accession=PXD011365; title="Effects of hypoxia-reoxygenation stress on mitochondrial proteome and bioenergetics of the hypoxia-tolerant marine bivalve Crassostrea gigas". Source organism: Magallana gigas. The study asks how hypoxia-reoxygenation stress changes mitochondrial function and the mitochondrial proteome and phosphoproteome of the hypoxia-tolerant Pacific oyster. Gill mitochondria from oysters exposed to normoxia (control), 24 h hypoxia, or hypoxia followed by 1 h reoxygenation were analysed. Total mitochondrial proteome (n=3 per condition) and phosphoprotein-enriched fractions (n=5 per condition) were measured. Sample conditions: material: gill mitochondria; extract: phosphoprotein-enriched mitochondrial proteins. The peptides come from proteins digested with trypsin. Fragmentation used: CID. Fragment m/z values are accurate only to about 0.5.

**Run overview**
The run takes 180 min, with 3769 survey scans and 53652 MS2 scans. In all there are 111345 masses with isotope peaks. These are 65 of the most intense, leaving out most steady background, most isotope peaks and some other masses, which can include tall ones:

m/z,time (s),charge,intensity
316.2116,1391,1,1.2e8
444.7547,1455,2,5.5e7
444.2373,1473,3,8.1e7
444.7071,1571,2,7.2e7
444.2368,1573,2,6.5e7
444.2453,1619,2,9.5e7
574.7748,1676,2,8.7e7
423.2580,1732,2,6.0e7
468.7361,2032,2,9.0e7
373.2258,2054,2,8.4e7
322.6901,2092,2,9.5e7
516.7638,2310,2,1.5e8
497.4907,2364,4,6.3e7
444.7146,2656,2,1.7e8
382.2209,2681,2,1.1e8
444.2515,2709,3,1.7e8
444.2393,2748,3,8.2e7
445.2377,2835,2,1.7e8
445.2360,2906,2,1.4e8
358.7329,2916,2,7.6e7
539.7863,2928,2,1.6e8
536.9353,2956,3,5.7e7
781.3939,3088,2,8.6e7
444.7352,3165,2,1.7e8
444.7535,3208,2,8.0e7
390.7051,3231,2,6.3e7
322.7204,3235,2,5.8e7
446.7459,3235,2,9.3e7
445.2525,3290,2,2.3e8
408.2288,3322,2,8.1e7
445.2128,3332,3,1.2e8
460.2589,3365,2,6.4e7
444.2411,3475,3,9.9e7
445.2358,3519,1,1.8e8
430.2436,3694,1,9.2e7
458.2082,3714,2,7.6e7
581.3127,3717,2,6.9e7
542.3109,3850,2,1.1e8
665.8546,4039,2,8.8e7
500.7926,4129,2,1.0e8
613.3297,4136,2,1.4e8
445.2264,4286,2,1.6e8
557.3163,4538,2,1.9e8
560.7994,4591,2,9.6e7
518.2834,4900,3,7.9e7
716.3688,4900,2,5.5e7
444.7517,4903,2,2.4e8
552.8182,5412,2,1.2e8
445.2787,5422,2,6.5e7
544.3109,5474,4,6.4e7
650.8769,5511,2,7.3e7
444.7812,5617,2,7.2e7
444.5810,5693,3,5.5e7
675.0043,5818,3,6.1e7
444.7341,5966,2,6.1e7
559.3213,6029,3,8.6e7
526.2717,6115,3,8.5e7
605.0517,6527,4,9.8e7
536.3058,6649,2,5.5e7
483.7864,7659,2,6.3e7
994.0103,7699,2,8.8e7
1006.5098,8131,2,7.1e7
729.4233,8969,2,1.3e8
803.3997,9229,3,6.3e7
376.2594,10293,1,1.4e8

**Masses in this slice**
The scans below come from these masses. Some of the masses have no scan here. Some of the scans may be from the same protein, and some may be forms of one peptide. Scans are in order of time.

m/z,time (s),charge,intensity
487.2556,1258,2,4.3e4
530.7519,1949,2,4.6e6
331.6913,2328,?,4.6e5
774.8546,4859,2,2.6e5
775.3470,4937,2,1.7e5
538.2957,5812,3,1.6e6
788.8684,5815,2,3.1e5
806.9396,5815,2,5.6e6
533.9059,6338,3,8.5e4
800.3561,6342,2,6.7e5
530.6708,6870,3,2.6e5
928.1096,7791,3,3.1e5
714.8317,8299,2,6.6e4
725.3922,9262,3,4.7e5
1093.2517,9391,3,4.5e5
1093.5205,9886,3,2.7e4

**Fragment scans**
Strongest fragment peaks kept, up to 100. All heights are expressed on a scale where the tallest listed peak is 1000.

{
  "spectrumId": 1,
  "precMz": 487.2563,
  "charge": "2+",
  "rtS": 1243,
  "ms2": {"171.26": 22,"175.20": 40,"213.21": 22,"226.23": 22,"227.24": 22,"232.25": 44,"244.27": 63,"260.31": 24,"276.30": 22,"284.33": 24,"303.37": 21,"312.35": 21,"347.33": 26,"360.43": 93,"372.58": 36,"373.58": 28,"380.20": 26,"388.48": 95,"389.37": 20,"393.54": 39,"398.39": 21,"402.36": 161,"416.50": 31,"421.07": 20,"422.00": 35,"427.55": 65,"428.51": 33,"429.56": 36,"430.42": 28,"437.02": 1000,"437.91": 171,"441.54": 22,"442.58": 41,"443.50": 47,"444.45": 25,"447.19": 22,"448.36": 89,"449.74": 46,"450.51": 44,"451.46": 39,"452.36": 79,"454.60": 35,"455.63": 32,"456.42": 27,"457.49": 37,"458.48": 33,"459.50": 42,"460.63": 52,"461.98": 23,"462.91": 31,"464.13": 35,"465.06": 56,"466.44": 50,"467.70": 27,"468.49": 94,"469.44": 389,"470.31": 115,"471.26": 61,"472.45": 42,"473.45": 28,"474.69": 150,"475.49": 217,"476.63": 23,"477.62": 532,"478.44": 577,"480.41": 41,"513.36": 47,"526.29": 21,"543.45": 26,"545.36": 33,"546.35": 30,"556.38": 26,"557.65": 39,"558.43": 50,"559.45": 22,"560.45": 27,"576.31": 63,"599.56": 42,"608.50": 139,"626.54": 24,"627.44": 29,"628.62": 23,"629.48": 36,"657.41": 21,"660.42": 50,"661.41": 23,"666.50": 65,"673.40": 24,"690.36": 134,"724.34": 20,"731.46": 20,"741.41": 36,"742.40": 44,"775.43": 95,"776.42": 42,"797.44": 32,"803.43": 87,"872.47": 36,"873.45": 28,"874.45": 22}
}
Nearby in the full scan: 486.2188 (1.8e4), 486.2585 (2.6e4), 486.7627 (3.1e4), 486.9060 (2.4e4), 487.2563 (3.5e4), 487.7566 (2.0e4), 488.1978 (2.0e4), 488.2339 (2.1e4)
Top candidate: VALNQTDGR
Estimated probability: 0.99
Could also be: none close
Peak identities: b_2+ (171.26); y_1+ (175.20); y_2+ (232.25); b_3+ (284.33); y_3+ (347.33); b_4+ (398.39); y_7++ (402.36); y_4+ (448.36); parent-H2O++ (478.44); b_5+ (526.29); y_5+ (576.31); b_6+ (627.44); y_6+ (690.36); b_7+ (742.40); y_7+ (803.43)

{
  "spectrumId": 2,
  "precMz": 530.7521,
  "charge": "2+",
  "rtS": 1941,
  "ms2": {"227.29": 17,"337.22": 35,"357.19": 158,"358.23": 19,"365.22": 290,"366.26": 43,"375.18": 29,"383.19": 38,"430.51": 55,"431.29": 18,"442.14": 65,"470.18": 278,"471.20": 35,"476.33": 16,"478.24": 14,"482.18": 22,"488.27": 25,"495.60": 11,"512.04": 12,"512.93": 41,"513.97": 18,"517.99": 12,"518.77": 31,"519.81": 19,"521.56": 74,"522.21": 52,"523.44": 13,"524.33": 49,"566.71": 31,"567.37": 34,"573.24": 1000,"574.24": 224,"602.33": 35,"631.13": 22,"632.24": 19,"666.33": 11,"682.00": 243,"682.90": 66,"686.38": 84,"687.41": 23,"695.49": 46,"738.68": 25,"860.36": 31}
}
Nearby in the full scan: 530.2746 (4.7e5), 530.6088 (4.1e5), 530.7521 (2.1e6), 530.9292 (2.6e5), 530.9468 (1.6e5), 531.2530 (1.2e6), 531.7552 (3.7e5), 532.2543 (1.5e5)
Top candidate: EAC[+71.0371]IPEEAK
Estimated probability: 0.75
Could also be: none close
Peak identities: b_3-H2O+ (357.19); b_3-H2O+ isotope (358.23); b_3+ (375.18); b_4-H2O+ (470.18); b_4-H2O+ isotope (471.20); b_4+ (488.27); b_5-H2O+ (567.37); y_5+ (573.24); y_5+ isotope (574.24); y_6+ (686.38); y_6+ isotope (687.41); y_7+ (860.36)

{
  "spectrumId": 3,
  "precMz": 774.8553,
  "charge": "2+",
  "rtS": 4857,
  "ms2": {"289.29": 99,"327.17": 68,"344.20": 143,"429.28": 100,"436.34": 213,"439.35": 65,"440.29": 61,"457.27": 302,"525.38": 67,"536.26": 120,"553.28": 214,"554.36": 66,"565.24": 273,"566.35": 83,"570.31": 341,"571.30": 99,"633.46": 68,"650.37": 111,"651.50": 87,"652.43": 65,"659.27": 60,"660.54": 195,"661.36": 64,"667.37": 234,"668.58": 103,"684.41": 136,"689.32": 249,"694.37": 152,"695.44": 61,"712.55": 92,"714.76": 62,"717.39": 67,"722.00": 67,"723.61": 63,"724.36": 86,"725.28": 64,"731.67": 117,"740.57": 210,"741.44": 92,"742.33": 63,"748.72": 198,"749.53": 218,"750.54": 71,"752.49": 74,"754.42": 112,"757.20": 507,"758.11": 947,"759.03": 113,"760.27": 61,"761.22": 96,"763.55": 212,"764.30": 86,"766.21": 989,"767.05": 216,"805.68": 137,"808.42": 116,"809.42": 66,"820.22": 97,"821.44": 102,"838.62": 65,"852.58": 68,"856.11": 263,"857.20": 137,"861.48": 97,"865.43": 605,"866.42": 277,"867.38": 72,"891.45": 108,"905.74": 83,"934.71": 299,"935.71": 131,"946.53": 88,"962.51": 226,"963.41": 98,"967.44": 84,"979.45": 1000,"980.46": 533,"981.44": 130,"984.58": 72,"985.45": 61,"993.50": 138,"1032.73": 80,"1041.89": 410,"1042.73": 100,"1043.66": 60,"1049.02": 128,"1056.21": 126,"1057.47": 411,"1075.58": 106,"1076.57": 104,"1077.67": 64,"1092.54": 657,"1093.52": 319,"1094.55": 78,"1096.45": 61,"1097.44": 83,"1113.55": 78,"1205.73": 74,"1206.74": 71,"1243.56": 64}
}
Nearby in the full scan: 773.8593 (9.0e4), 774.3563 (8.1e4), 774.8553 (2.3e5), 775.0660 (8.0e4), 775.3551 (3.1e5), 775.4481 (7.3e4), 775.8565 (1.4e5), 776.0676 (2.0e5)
Top candidate: DNNLLNGNEEFNR
Estimated probability: 0.99
Could also be: none close
Peak identities: y_2+ (289.29); b_3-NH3+ (327.17); b_3+ (344.20); a_4+ (429.28); y_3+ (436.34); b_4-H2O+ (439.35); b_4+ (457.27); b_5-NH3+ (553.28); b_5-NH3+ isotope (554.36); y_4+ (565.24); y_4+ isotope (566.35); b_5+ (570.31); b_5+ isotope (571.30); y_11++ (660.54); b_6-NH3+ (667.37); b_6+ (684.41); y_5+ (694.37); y_5+ isotope (695.44); y_12++ (717.39); b_7-NH3+ (724.36); parent-H2O++ (766.21); y_6+ (808.42); y_6+ isotope (809.42); y_7+ (865.43); y_7+ isotope (866.42); b_9-NH3+ (967.44); y_8+ (979.45); y_8+ isotope (980.46); b_9+ (984.58); y_9+ (1092.54); y_9+ isotope (1093.52); b_10-NH3+ (1096.45); b_10+ (1113.55); y_10+ (1205.73); y_10+ isotope (1206.74); b_11-NH3+ (1243.56)

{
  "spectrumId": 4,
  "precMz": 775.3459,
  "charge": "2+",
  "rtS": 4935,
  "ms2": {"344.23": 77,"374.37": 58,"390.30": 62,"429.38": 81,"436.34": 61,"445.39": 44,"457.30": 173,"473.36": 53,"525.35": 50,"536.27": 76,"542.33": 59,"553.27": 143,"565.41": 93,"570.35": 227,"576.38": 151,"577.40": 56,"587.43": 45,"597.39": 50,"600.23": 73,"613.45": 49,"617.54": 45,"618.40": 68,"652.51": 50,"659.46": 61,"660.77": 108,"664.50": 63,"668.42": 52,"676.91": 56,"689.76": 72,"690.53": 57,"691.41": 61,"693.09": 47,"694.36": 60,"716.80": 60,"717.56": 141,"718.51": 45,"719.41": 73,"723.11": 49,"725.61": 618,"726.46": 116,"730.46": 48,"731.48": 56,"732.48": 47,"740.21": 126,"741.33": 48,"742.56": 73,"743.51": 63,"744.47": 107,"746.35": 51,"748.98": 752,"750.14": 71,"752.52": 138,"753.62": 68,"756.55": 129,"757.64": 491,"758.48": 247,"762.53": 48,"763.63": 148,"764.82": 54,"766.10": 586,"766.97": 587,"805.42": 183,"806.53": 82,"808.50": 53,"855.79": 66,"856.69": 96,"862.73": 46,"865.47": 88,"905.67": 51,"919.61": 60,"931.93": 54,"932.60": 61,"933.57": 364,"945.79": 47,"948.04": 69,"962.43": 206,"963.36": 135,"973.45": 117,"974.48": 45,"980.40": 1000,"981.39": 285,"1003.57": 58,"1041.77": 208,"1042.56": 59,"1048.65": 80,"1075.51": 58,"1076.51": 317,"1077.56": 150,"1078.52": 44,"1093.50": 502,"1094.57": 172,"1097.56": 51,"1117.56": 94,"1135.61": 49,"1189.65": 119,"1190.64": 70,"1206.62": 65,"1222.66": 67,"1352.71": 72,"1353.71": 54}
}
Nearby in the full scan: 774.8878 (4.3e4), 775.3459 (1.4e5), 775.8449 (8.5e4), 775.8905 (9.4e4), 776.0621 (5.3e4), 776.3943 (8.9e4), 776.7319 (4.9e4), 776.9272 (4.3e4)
Relative to scan 3, this peptide measures about 0.98 Da heavier. Recurring here: scan 3's b_4+, b_5+, y_3+, y_4+, y_5+, y_6+, y_7+ and y_11++.
Top candidate: DNNLLN[+0.9840]GNEEFNR
Estimated probability: 0.98
Could also be: none close
Peak identities: b_3+ (344.23); a_4+ (429.38); y_3+ (436.34); b_4+ (457.30); a_5+ (542.33); b_5-NH3+ (553.27); y_4+ (565.41); b_5+ (570.35); y_11++ (660.77); b_6-NH3+ (668.42); y_5+ (694.36); b_7+ (742.56); parent-H2O++ (766.10); y_6+ (808.50); y_7+ (865.47); y_8-H2O+ (962.43); y_8-H2O+ isotope (963.36); y_8+ (980.40); y_8+ isotope (981.39); y_9-H2O+ (1075.51); y_9-NH3+ (1076.51); y_9-NH3+ isotope (1077.56); y_9+ (1093.50); y_9+ isotope (1094.57); b_10-NH3+ (1097.56); y_10-NH3+ (1189.65); y_10-NH3+ isotope (1190.64); y_10+ (1206.62)

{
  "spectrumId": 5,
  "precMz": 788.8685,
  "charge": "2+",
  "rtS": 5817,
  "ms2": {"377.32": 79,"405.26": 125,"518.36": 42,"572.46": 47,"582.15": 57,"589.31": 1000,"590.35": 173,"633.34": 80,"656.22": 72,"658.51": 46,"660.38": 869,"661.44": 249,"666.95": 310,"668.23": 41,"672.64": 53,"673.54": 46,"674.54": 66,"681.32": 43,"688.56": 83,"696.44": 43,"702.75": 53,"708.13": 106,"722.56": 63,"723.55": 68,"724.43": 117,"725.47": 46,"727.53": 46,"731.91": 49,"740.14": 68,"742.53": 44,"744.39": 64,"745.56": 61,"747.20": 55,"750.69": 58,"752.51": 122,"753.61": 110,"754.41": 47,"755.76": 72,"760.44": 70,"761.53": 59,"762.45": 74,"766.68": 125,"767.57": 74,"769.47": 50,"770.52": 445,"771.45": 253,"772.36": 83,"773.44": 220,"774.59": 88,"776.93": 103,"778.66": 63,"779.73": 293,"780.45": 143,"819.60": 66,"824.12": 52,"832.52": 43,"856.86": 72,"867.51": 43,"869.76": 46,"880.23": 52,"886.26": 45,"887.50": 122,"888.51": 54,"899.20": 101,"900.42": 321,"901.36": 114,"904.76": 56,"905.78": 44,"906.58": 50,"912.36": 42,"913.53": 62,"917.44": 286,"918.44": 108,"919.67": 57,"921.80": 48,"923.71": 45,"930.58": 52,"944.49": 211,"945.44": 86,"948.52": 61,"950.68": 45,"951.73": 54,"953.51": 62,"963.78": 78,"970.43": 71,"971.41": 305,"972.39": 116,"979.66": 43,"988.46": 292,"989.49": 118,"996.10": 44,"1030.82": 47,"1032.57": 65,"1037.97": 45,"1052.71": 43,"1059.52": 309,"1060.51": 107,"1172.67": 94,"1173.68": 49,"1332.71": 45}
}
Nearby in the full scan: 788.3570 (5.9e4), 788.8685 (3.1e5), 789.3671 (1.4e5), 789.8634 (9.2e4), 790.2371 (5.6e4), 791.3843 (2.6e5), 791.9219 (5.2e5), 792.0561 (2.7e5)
Top candidate: MLC[+57.0215]IDGNIAPDAMR
Estimated probability: 0.99
Could also be: none close
Peak identities: b_3+ (405.26); b_4+ (518.36); y_5+ (589.31); y_5+ isotope (590.35); b_5+ (633.34); y_6+ (660.38); y_6+ isotope (661.44); y_12++ (666.95); y_7+ (773.44); y_7+ isotope (774.59); parent-H2O++ (779.73); y_8+ (887.50); y_8+ isotope (888.51); b_8-NH3+ (900.42); b_8-NH3+ isotope (901.36); b_8+ (917.44); b_8+ isotope (918.44); y_9+ (944.49); y_9+ isotope (945.44); b_9-H2O+ (970.43); b_9-NH3+ (971.41); b_9-NH3+ isotope (972.39); b_9+ (988.46); b_9+ isotope (989.49); y_10+ (1059.52); y_10+ isotope (1060.51); y_11+ (1172.67); y_11+ isotope (1173.68); y_12+ (1332.71)

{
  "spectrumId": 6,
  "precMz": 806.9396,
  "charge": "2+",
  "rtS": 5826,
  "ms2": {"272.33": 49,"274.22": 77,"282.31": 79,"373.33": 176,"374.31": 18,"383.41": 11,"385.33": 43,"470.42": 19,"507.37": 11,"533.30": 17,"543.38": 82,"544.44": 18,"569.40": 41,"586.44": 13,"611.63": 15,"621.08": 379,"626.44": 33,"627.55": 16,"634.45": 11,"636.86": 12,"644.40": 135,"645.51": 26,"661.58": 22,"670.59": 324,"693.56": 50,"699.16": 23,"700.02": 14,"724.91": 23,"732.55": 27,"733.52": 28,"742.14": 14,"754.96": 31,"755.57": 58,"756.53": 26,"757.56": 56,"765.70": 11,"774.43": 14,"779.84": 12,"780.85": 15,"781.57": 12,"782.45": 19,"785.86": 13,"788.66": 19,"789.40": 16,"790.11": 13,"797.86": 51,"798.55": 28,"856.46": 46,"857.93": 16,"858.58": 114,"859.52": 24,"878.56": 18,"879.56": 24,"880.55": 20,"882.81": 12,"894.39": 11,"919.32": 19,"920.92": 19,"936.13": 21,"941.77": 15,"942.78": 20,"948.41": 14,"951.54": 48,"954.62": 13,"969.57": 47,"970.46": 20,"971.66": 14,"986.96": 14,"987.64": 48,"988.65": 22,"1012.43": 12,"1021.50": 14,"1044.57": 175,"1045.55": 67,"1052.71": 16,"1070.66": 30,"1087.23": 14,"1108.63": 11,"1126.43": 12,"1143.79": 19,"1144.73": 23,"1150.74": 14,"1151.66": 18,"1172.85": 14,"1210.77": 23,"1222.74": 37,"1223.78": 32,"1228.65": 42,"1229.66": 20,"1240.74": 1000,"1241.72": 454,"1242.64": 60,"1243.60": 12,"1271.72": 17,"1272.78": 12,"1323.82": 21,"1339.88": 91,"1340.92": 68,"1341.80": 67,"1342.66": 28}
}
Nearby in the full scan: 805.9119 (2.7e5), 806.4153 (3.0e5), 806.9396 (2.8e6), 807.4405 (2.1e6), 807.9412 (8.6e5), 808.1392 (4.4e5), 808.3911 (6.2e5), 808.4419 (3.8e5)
Top candidate: LC[+57.0215]VPVGETITGTLPR
Estimated probability: 0.99
Could also be: none close
Peak identities: y_2+ (272.33); b_2+ (274.22); b_3+ (373.33); b_3+ isotope (374.31); y_3+ (385.33); y_5+ (543.38); y_5+ isotope (544.44); b_5+ (569.40); y_12++ (621.08); y_6+ (644.40); y_6+ isotope (645.51); y_13++ (670.59); b_7+ (755.57); b_7+ isotope (756.53); y_7+ (757.56); b_8+ (856.46); y_8+ (858.58); y_8+ isotope (859.52); b_9-H2O+ (951.54); y_9+ (987.64); y_9+ isotope (988.65); y_10+ (1044.57); y_10+ isotope (1045.55); b_10+ (1070.66); b_12-H2O+ (1210.77); y_12-H2O+ (1222.74); b_12+ (1228.65); b_12+ isotope (1229.66); y_12+ (1240.74); y_12+ isotope (1241.72); b_13-H2O+ (1323.82); y_13+ (1339.88); y_13+ isotope (1340.92); b_13+ (1341.80); b_13+ isotope (1342.66)

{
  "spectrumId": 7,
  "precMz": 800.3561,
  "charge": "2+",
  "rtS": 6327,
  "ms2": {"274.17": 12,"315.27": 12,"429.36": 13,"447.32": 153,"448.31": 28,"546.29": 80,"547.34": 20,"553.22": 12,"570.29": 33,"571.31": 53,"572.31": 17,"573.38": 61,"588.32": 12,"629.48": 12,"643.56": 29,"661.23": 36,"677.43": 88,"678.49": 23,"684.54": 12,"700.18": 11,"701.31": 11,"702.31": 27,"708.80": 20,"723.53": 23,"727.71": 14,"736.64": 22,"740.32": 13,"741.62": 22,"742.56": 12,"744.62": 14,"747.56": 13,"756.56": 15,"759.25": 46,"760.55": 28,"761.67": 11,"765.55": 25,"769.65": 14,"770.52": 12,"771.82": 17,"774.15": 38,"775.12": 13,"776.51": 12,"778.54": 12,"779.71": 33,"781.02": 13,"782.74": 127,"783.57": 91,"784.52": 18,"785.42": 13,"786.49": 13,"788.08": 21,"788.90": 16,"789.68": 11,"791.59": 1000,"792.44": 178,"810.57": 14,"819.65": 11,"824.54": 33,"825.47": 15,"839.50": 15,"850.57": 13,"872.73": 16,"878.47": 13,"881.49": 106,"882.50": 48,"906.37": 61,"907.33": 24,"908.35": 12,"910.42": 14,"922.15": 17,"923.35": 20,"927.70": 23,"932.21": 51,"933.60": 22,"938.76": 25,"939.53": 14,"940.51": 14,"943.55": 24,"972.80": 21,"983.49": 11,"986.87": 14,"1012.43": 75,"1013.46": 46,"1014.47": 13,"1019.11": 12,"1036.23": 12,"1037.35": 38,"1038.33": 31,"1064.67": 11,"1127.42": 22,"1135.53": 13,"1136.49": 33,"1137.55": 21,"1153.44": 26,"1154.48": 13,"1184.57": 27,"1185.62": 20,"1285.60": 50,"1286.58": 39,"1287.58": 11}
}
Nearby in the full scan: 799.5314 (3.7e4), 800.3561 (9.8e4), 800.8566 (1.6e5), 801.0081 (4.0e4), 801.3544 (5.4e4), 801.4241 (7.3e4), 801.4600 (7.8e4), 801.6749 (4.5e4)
Top candidate: QWTGDMGFMVGTNR
Estimated probability: 0.99
Could also be: none close
Peak identities: y_4+ (447.32); y_4+ isotope (448.31); y_5+ (546.29); y_5+ isotope (547.34); b_5-H2O+ (570.29); b_5-NH3+ (571.31); b_5-NH3+ isotope (572.31); y_6+ (677.43); y_6+ isotope (678.49); b_6-NH3+ (702.31); b_7-NH3+ (759.25); parent-H2O++ (791.59); y_7+ (824.54); y_7+ isotope (825.47); y_8+ (881.49); y_8+ isotope (882.50); b_8-NH3+ (906.37); b_8-NH3+ isotope (907.33); y_9+ (1012.43); y_9+ isotope (1013.46); b_9-NH3+ (1037.35); b_9-NH3+ isotope (1038.33); b_10-NH3+ (1136.49); b_10-NH3+ isotope (1137.55); b_10+ (1153.44); b_10+ isotope (1154.48); y_11+ (1184.57); y_11+ isotope (1185.62); y_12+ (1285.60); y_12+ isotope (1286.58)

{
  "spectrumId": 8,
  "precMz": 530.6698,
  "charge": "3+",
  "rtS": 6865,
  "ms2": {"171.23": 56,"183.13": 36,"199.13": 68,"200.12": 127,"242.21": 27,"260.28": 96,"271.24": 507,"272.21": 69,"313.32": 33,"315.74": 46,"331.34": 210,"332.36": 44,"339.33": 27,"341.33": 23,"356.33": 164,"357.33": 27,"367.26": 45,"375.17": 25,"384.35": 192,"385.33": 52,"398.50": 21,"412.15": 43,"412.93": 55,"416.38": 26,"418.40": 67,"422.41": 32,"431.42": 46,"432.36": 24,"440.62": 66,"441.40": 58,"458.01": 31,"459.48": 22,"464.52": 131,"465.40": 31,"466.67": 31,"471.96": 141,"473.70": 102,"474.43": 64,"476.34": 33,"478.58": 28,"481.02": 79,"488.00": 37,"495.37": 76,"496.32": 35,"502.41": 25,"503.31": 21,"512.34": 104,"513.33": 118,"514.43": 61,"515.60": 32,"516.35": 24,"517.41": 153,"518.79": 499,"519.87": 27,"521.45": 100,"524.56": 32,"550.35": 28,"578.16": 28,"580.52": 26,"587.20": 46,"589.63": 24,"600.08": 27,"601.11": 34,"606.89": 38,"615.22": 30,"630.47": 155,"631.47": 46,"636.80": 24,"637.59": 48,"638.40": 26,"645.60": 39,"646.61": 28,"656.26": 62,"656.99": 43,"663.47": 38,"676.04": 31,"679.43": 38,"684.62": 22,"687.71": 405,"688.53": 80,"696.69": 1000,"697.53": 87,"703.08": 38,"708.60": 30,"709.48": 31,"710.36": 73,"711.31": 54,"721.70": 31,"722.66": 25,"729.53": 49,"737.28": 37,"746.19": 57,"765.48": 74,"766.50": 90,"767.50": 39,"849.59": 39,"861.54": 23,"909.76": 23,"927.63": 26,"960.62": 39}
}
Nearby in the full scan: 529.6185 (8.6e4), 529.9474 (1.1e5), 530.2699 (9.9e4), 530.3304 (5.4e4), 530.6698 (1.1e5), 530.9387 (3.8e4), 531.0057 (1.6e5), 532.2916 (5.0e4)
Top candidate: VVTLHIPTVLVTLGK
Estimated probability: 0.99
Could also be: none close
Peak identities: b_2+ (199.13); y_7-H2O++ (356.33); y_9++ (464.52); b_9-H2O++ (471.96); y_5+ (517.41); b_5+ (550.35); y_6+ (630.47); y_6+ isotope (631.47); b_6+ (663.47); y_13-H2O++ (687.71); y_13++ (696.69); y_7+ (729.53); b_8+ (861.54); y_9+ (927.63); b_9+ (960.62)

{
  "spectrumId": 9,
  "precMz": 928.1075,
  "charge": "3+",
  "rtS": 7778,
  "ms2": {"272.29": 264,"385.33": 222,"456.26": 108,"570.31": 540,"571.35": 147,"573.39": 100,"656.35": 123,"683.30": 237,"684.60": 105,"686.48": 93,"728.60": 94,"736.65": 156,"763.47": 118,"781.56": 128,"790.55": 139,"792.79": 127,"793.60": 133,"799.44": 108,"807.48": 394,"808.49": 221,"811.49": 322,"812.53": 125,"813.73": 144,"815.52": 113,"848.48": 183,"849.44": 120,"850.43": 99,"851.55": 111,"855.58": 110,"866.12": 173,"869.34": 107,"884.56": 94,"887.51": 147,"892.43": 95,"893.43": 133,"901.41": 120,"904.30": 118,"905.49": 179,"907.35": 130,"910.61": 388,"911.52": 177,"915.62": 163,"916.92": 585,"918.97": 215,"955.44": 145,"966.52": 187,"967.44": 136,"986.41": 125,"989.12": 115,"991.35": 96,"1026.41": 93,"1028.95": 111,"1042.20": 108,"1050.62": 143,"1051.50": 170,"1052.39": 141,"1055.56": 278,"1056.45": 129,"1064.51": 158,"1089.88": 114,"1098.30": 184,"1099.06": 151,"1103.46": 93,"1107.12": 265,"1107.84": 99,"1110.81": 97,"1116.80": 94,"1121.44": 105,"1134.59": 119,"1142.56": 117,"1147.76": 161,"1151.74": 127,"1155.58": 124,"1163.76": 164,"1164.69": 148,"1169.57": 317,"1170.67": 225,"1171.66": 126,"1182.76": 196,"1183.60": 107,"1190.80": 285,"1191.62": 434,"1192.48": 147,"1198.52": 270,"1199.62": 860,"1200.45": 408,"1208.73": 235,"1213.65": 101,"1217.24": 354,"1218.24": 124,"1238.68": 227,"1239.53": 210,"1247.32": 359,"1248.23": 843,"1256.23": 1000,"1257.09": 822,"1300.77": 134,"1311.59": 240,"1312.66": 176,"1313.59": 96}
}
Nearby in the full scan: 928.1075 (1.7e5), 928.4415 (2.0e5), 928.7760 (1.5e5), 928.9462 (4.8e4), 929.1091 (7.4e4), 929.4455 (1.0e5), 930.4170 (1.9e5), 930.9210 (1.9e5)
Top candidate: YWSLKEDEFLGNMNEDQLNALPR
Estimated probability: 0.99
Could also be: none close
Peak identities: y_2+ (272.29); y_3+ (385.33); y_4+ (456.26); y_5+ (570.31); y_5+ isotope (571.35); b_10++ (656.35); b_13++ or b_6+ (807.48); y_7+ (811.49); y_7+ isotope (812.53); b_16++ (986.41); b_17++ (1050.62); b_8+ (1051.50); b_8+ isotope (1052.39); y_9+ (1055.56); y_9+ isotope (1056.45); b_18++ (1107.12); y_10+ (1169.57); y_10+ isotope (1170.67); b_9+ (1198.52); b_20++ (1199.62); y_21++ (1217.24); b_21++ (1256.23); b_10+ (1311.59); b_10+ isotope (1312.66)

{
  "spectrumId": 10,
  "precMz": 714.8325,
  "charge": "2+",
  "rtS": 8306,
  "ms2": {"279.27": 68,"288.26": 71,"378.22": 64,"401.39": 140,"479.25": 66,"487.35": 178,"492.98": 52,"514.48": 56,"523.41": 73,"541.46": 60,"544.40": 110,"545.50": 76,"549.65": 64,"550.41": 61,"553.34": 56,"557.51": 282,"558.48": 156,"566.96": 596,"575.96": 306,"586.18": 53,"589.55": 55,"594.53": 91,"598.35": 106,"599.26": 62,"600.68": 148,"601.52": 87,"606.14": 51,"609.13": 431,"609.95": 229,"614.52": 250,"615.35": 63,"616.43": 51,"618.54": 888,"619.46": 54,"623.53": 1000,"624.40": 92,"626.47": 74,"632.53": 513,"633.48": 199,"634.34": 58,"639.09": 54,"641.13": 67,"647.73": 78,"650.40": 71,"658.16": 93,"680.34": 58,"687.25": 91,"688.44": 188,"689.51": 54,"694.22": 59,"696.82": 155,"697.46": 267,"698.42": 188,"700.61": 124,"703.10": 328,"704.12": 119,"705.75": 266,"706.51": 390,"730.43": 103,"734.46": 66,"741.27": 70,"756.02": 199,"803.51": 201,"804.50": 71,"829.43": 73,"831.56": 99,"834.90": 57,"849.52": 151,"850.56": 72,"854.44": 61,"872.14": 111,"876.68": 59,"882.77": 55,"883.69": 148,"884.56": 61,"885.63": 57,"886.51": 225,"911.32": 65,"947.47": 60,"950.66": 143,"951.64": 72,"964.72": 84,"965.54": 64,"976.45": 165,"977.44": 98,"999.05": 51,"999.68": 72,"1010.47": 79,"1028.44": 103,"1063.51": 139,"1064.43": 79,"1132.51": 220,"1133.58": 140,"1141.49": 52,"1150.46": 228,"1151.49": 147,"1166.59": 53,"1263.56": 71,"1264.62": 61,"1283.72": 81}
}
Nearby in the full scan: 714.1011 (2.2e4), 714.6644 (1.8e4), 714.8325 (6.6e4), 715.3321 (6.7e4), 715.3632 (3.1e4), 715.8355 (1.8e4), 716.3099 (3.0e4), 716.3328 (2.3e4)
Top candidate: FGFLNHEMSSIF
Estimated probability: 0.60
Could also be: none close
Peak identities: y_2+ (279.27); b_10++ (575.96); b_11++ or y_11-H2O++ (632.53); parent-H2O++ (705.75); y_8-NH3+ (947.47); b_8+ (976.45); b_8+ isotope (977.44); b_9+ (1063.51); b_9+ isotope (1064.43); b_10-H2O+ (1132.51); b_10-H2O+ isotope (1133.58); b_10+ (1150.46); b_10+ isotope (1151.49)

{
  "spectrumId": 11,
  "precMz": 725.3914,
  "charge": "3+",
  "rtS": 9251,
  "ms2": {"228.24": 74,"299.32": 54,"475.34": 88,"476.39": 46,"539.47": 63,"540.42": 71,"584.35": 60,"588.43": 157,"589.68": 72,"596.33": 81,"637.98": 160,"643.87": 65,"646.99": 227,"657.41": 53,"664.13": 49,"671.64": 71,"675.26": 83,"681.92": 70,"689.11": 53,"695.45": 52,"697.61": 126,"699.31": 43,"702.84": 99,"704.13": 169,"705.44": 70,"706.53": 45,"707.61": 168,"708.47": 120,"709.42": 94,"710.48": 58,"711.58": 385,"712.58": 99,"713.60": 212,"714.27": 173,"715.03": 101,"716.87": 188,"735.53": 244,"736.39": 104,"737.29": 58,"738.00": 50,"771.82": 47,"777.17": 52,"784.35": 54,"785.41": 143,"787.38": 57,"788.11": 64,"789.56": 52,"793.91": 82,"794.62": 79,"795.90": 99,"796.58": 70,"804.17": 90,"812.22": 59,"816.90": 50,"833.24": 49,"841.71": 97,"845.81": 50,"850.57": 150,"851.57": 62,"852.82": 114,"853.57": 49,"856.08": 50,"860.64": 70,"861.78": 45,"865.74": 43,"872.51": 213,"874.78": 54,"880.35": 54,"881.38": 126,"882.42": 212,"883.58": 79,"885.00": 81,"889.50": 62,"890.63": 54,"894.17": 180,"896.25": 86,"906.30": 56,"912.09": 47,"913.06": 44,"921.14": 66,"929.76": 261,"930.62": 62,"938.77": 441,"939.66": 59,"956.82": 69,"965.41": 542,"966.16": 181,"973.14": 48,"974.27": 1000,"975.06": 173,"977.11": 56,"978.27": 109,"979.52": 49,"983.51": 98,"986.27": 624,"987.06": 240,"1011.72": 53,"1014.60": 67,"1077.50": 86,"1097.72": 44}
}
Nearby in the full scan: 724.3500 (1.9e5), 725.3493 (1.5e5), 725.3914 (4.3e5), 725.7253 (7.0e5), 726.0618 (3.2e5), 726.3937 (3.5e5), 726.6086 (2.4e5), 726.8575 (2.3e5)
Top candidate: NLADGLSHLGVNTFFISAIGK
Estimated probability: 0.99
Could also be: none close
Peak identities: b_2+ (228.24); y_5+ (475.34); b_11++ (539.47); b_6+ (584.35); y_6+ (588.43); b_12++ (596.33); b_13-H2O++ (637.98); b_13++ (646.99); b_14-H2O++ (711.58); y_7+ (735.53); y_7+ isotope (736.39); b_15++ (793.91); y_15++ (795.90); b_16-H2O++ (841.71); b_16++ (850.57); y_16++ (852.82); y_17++ (881.38); y_8+ (882.42); y_8+ isotope (883.58); b_17-H2O++ (885.00); b_17++ (894.17); b_18++ or y_18-H2O++ (929.76); y_18++ (938.77); y_19++ (974.27); y_9+ (983.51); b_19++ (986.27); b_20++ (1014.60); b_11+ (1077.50); y_10+ (1097.72)

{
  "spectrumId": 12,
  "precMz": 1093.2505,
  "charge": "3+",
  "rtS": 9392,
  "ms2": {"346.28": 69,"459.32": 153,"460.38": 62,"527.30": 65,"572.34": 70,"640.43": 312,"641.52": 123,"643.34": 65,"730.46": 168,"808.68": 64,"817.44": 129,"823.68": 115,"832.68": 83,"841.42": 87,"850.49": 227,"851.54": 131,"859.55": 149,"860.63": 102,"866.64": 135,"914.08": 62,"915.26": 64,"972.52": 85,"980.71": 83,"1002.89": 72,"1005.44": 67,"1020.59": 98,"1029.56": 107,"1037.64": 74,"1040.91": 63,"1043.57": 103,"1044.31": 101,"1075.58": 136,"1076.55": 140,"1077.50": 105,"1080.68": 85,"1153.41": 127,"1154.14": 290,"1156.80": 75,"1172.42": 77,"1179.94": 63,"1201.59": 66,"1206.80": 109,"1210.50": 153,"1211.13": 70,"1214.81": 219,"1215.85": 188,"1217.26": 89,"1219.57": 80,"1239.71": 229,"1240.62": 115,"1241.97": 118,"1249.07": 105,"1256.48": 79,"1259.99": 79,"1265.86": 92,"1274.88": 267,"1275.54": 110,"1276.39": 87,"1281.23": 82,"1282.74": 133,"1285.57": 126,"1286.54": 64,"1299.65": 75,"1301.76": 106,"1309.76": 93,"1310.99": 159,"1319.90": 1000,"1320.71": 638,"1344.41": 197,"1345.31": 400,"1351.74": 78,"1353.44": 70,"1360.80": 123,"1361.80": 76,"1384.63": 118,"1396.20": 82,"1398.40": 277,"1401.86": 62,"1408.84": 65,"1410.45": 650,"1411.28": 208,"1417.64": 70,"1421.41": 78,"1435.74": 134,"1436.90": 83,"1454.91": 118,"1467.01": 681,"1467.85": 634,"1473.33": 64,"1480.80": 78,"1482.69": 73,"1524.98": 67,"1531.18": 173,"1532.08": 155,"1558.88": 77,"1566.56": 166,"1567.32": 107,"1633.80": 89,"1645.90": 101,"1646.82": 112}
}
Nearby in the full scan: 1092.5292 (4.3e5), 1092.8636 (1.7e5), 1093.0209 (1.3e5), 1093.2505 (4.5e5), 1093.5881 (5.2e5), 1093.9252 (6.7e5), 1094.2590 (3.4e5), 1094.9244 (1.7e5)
Top candidate: SGILIGVPIPESEGASAGETIQQAIESALLQAK
Estimated probability: 0.90
Could also be: none close
Peak identities: y_3+ (346.28); y_4+ (459.32); y_4+ isotope (460.38); y_5+ (572.34); b_7+ (640.43); b_7+ isotope (641.52); y_6+ (643.34); y_7+ (730.46); y_16++ or b_9+ (850.49); y_8+ (859.55); y_8+ isotope (860.63); y_9+ (972.52); y_10+ (1043.57); b_11+ (1076.55); b_11+ isotope (1077.50); b_25++ (1210.50); y_24++ (1214.81); b_26-H2O++ (1265.86); b_26++ (1274.88); y_12-NH3+ (1282.74); y_12+ (1299.65); y_26++ (1319.90); b_29++ (1410.45); b_30++ (1467.01); b_32++ (1566.56)

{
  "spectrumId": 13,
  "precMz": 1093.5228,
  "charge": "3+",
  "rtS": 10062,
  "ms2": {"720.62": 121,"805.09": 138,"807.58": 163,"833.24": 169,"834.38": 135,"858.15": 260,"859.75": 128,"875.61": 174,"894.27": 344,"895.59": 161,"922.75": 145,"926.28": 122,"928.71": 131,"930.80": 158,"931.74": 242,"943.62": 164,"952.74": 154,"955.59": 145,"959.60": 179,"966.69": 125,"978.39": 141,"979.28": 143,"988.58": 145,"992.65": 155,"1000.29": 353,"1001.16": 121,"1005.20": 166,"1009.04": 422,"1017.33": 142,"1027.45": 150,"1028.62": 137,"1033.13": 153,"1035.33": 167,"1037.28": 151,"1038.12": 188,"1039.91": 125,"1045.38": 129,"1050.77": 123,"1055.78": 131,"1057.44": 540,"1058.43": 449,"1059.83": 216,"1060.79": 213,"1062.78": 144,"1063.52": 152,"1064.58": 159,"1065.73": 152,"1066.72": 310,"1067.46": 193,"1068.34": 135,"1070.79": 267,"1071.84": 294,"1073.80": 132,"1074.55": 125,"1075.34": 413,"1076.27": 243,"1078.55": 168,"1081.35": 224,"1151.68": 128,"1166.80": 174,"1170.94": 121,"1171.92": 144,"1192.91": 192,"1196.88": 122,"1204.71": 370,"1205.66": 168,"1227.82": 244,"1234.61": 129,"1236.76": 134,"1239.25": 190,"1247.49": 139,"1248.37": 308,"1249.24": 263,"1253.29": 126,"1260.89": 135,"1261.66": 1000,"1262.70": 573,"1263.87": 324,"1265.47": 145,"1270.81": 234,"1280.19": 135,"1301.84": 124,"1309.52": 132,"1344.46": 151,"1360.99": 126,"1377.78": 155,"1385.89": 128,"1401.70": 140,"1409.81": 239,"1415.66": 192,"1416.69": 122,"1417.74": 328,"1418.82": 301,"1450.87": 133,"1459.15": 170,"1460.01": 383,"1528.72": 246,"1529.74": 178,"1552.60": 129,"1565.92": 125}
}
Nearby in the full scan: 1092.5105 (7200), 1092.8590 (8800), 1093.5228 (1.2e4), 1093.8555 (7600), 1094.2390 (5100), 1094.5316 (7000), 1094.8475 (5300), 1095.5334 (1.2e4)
Top candidate: no confident match

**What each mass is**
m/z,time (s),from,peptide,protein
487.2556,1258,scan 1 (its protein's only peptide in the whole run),VALNQTDGR,C1q domain-containing protein (A0A8W8LP59) (rests on one peptide)
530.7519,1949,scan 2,EAC[+71.0371]IPEEAK (uncertain),"Mammalian ependymin-related protein 1 (A0A8W8LRI1), if the peptide is right"
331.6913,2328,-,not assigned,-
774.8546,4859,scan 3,DNNLLNGNEEFNR,von Willebrand factor D and EGF domain-containing protein (K1QC87)
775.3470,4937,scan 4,DNNLLN[+0.9840]GNEEFNR,von Willebrand factor D and EGF domain-containing protein (K1QC87)
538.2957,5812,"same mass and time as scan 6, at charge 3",LC[+57.0215]VPVGETITGTLPR,Mammalian ependymin-related protein 1 (A0A8W8LRI1)
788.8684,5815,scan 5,MLC[+57.0215]IDGNIAPDAMR,Carbohydrate kinase PfkB domain-containing protein (A0A8W8N1T1)
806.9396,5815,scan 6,LC[+57.0215]VPVGETITGTLPR,Mammalian ependymin-related protein 1 (A0A8W8LRI1)
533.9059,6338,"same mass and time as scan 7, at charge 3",QWTGDMGFMVGTNR,Mammalian ependymin-related protein 1 (A0A8W8LRI1)
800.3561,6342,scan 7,QWTGDMGFMVGTNR,Mammalian ependymin-related protein 1 (A0A8W8LRI1)
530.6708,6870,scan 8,VVTLHIPTVLVTLGK,Carbohydrate kinase PfkB domain-containing protein (A0A8W8N1T1)
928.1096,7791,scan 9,YWSLKEDEFLGNMNEDQLNALPR,von Willebrand factor D and EGF domain-containing protein (K1QC87)
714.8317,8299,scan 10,FGFLNHEMSSIF (uncertain),"Mammalian ependymin-related protein 1 (A0A8W8LRI1), if the peptide is right"
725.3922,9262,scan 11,NLADGLSHLGVNTFFISAIGK,Carbohydrate kinase PfkB domain-containing protein (A0A8W8N1T1)
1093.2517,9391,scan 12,SGILIGVPIPESEGASAGETIQQAIESALLQAK,a variant or close relative of Carbohydrate kinase PfkB domain-containing protein (A0A8W8N1T1)
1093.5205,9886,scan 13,not assigned,-

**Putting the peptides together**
- Scans 3, 4 and 9: 2 peptides of von Willebrand factor D and EGF domain-containing protein (CGI_10018087, K1QC87, Magallana gigas). These scans cover residues 527-562 of its 1020 residues.
- Scans 5, 8, 11 and 12: 4 peptides of Carbohydrate kinase PfkB domain-containing protein (A0A8W8N1T1, Magallana gigas) or of its close relatives.
- Scans 6 and 7: 2 peptides of Mammalian ependymin-related protein 1 (A0A8W8LRI1, Magallana gigas). These scans cover residues 28-41 and 155-169 of its 225 residues. Scans 2 and 10 may belong here too.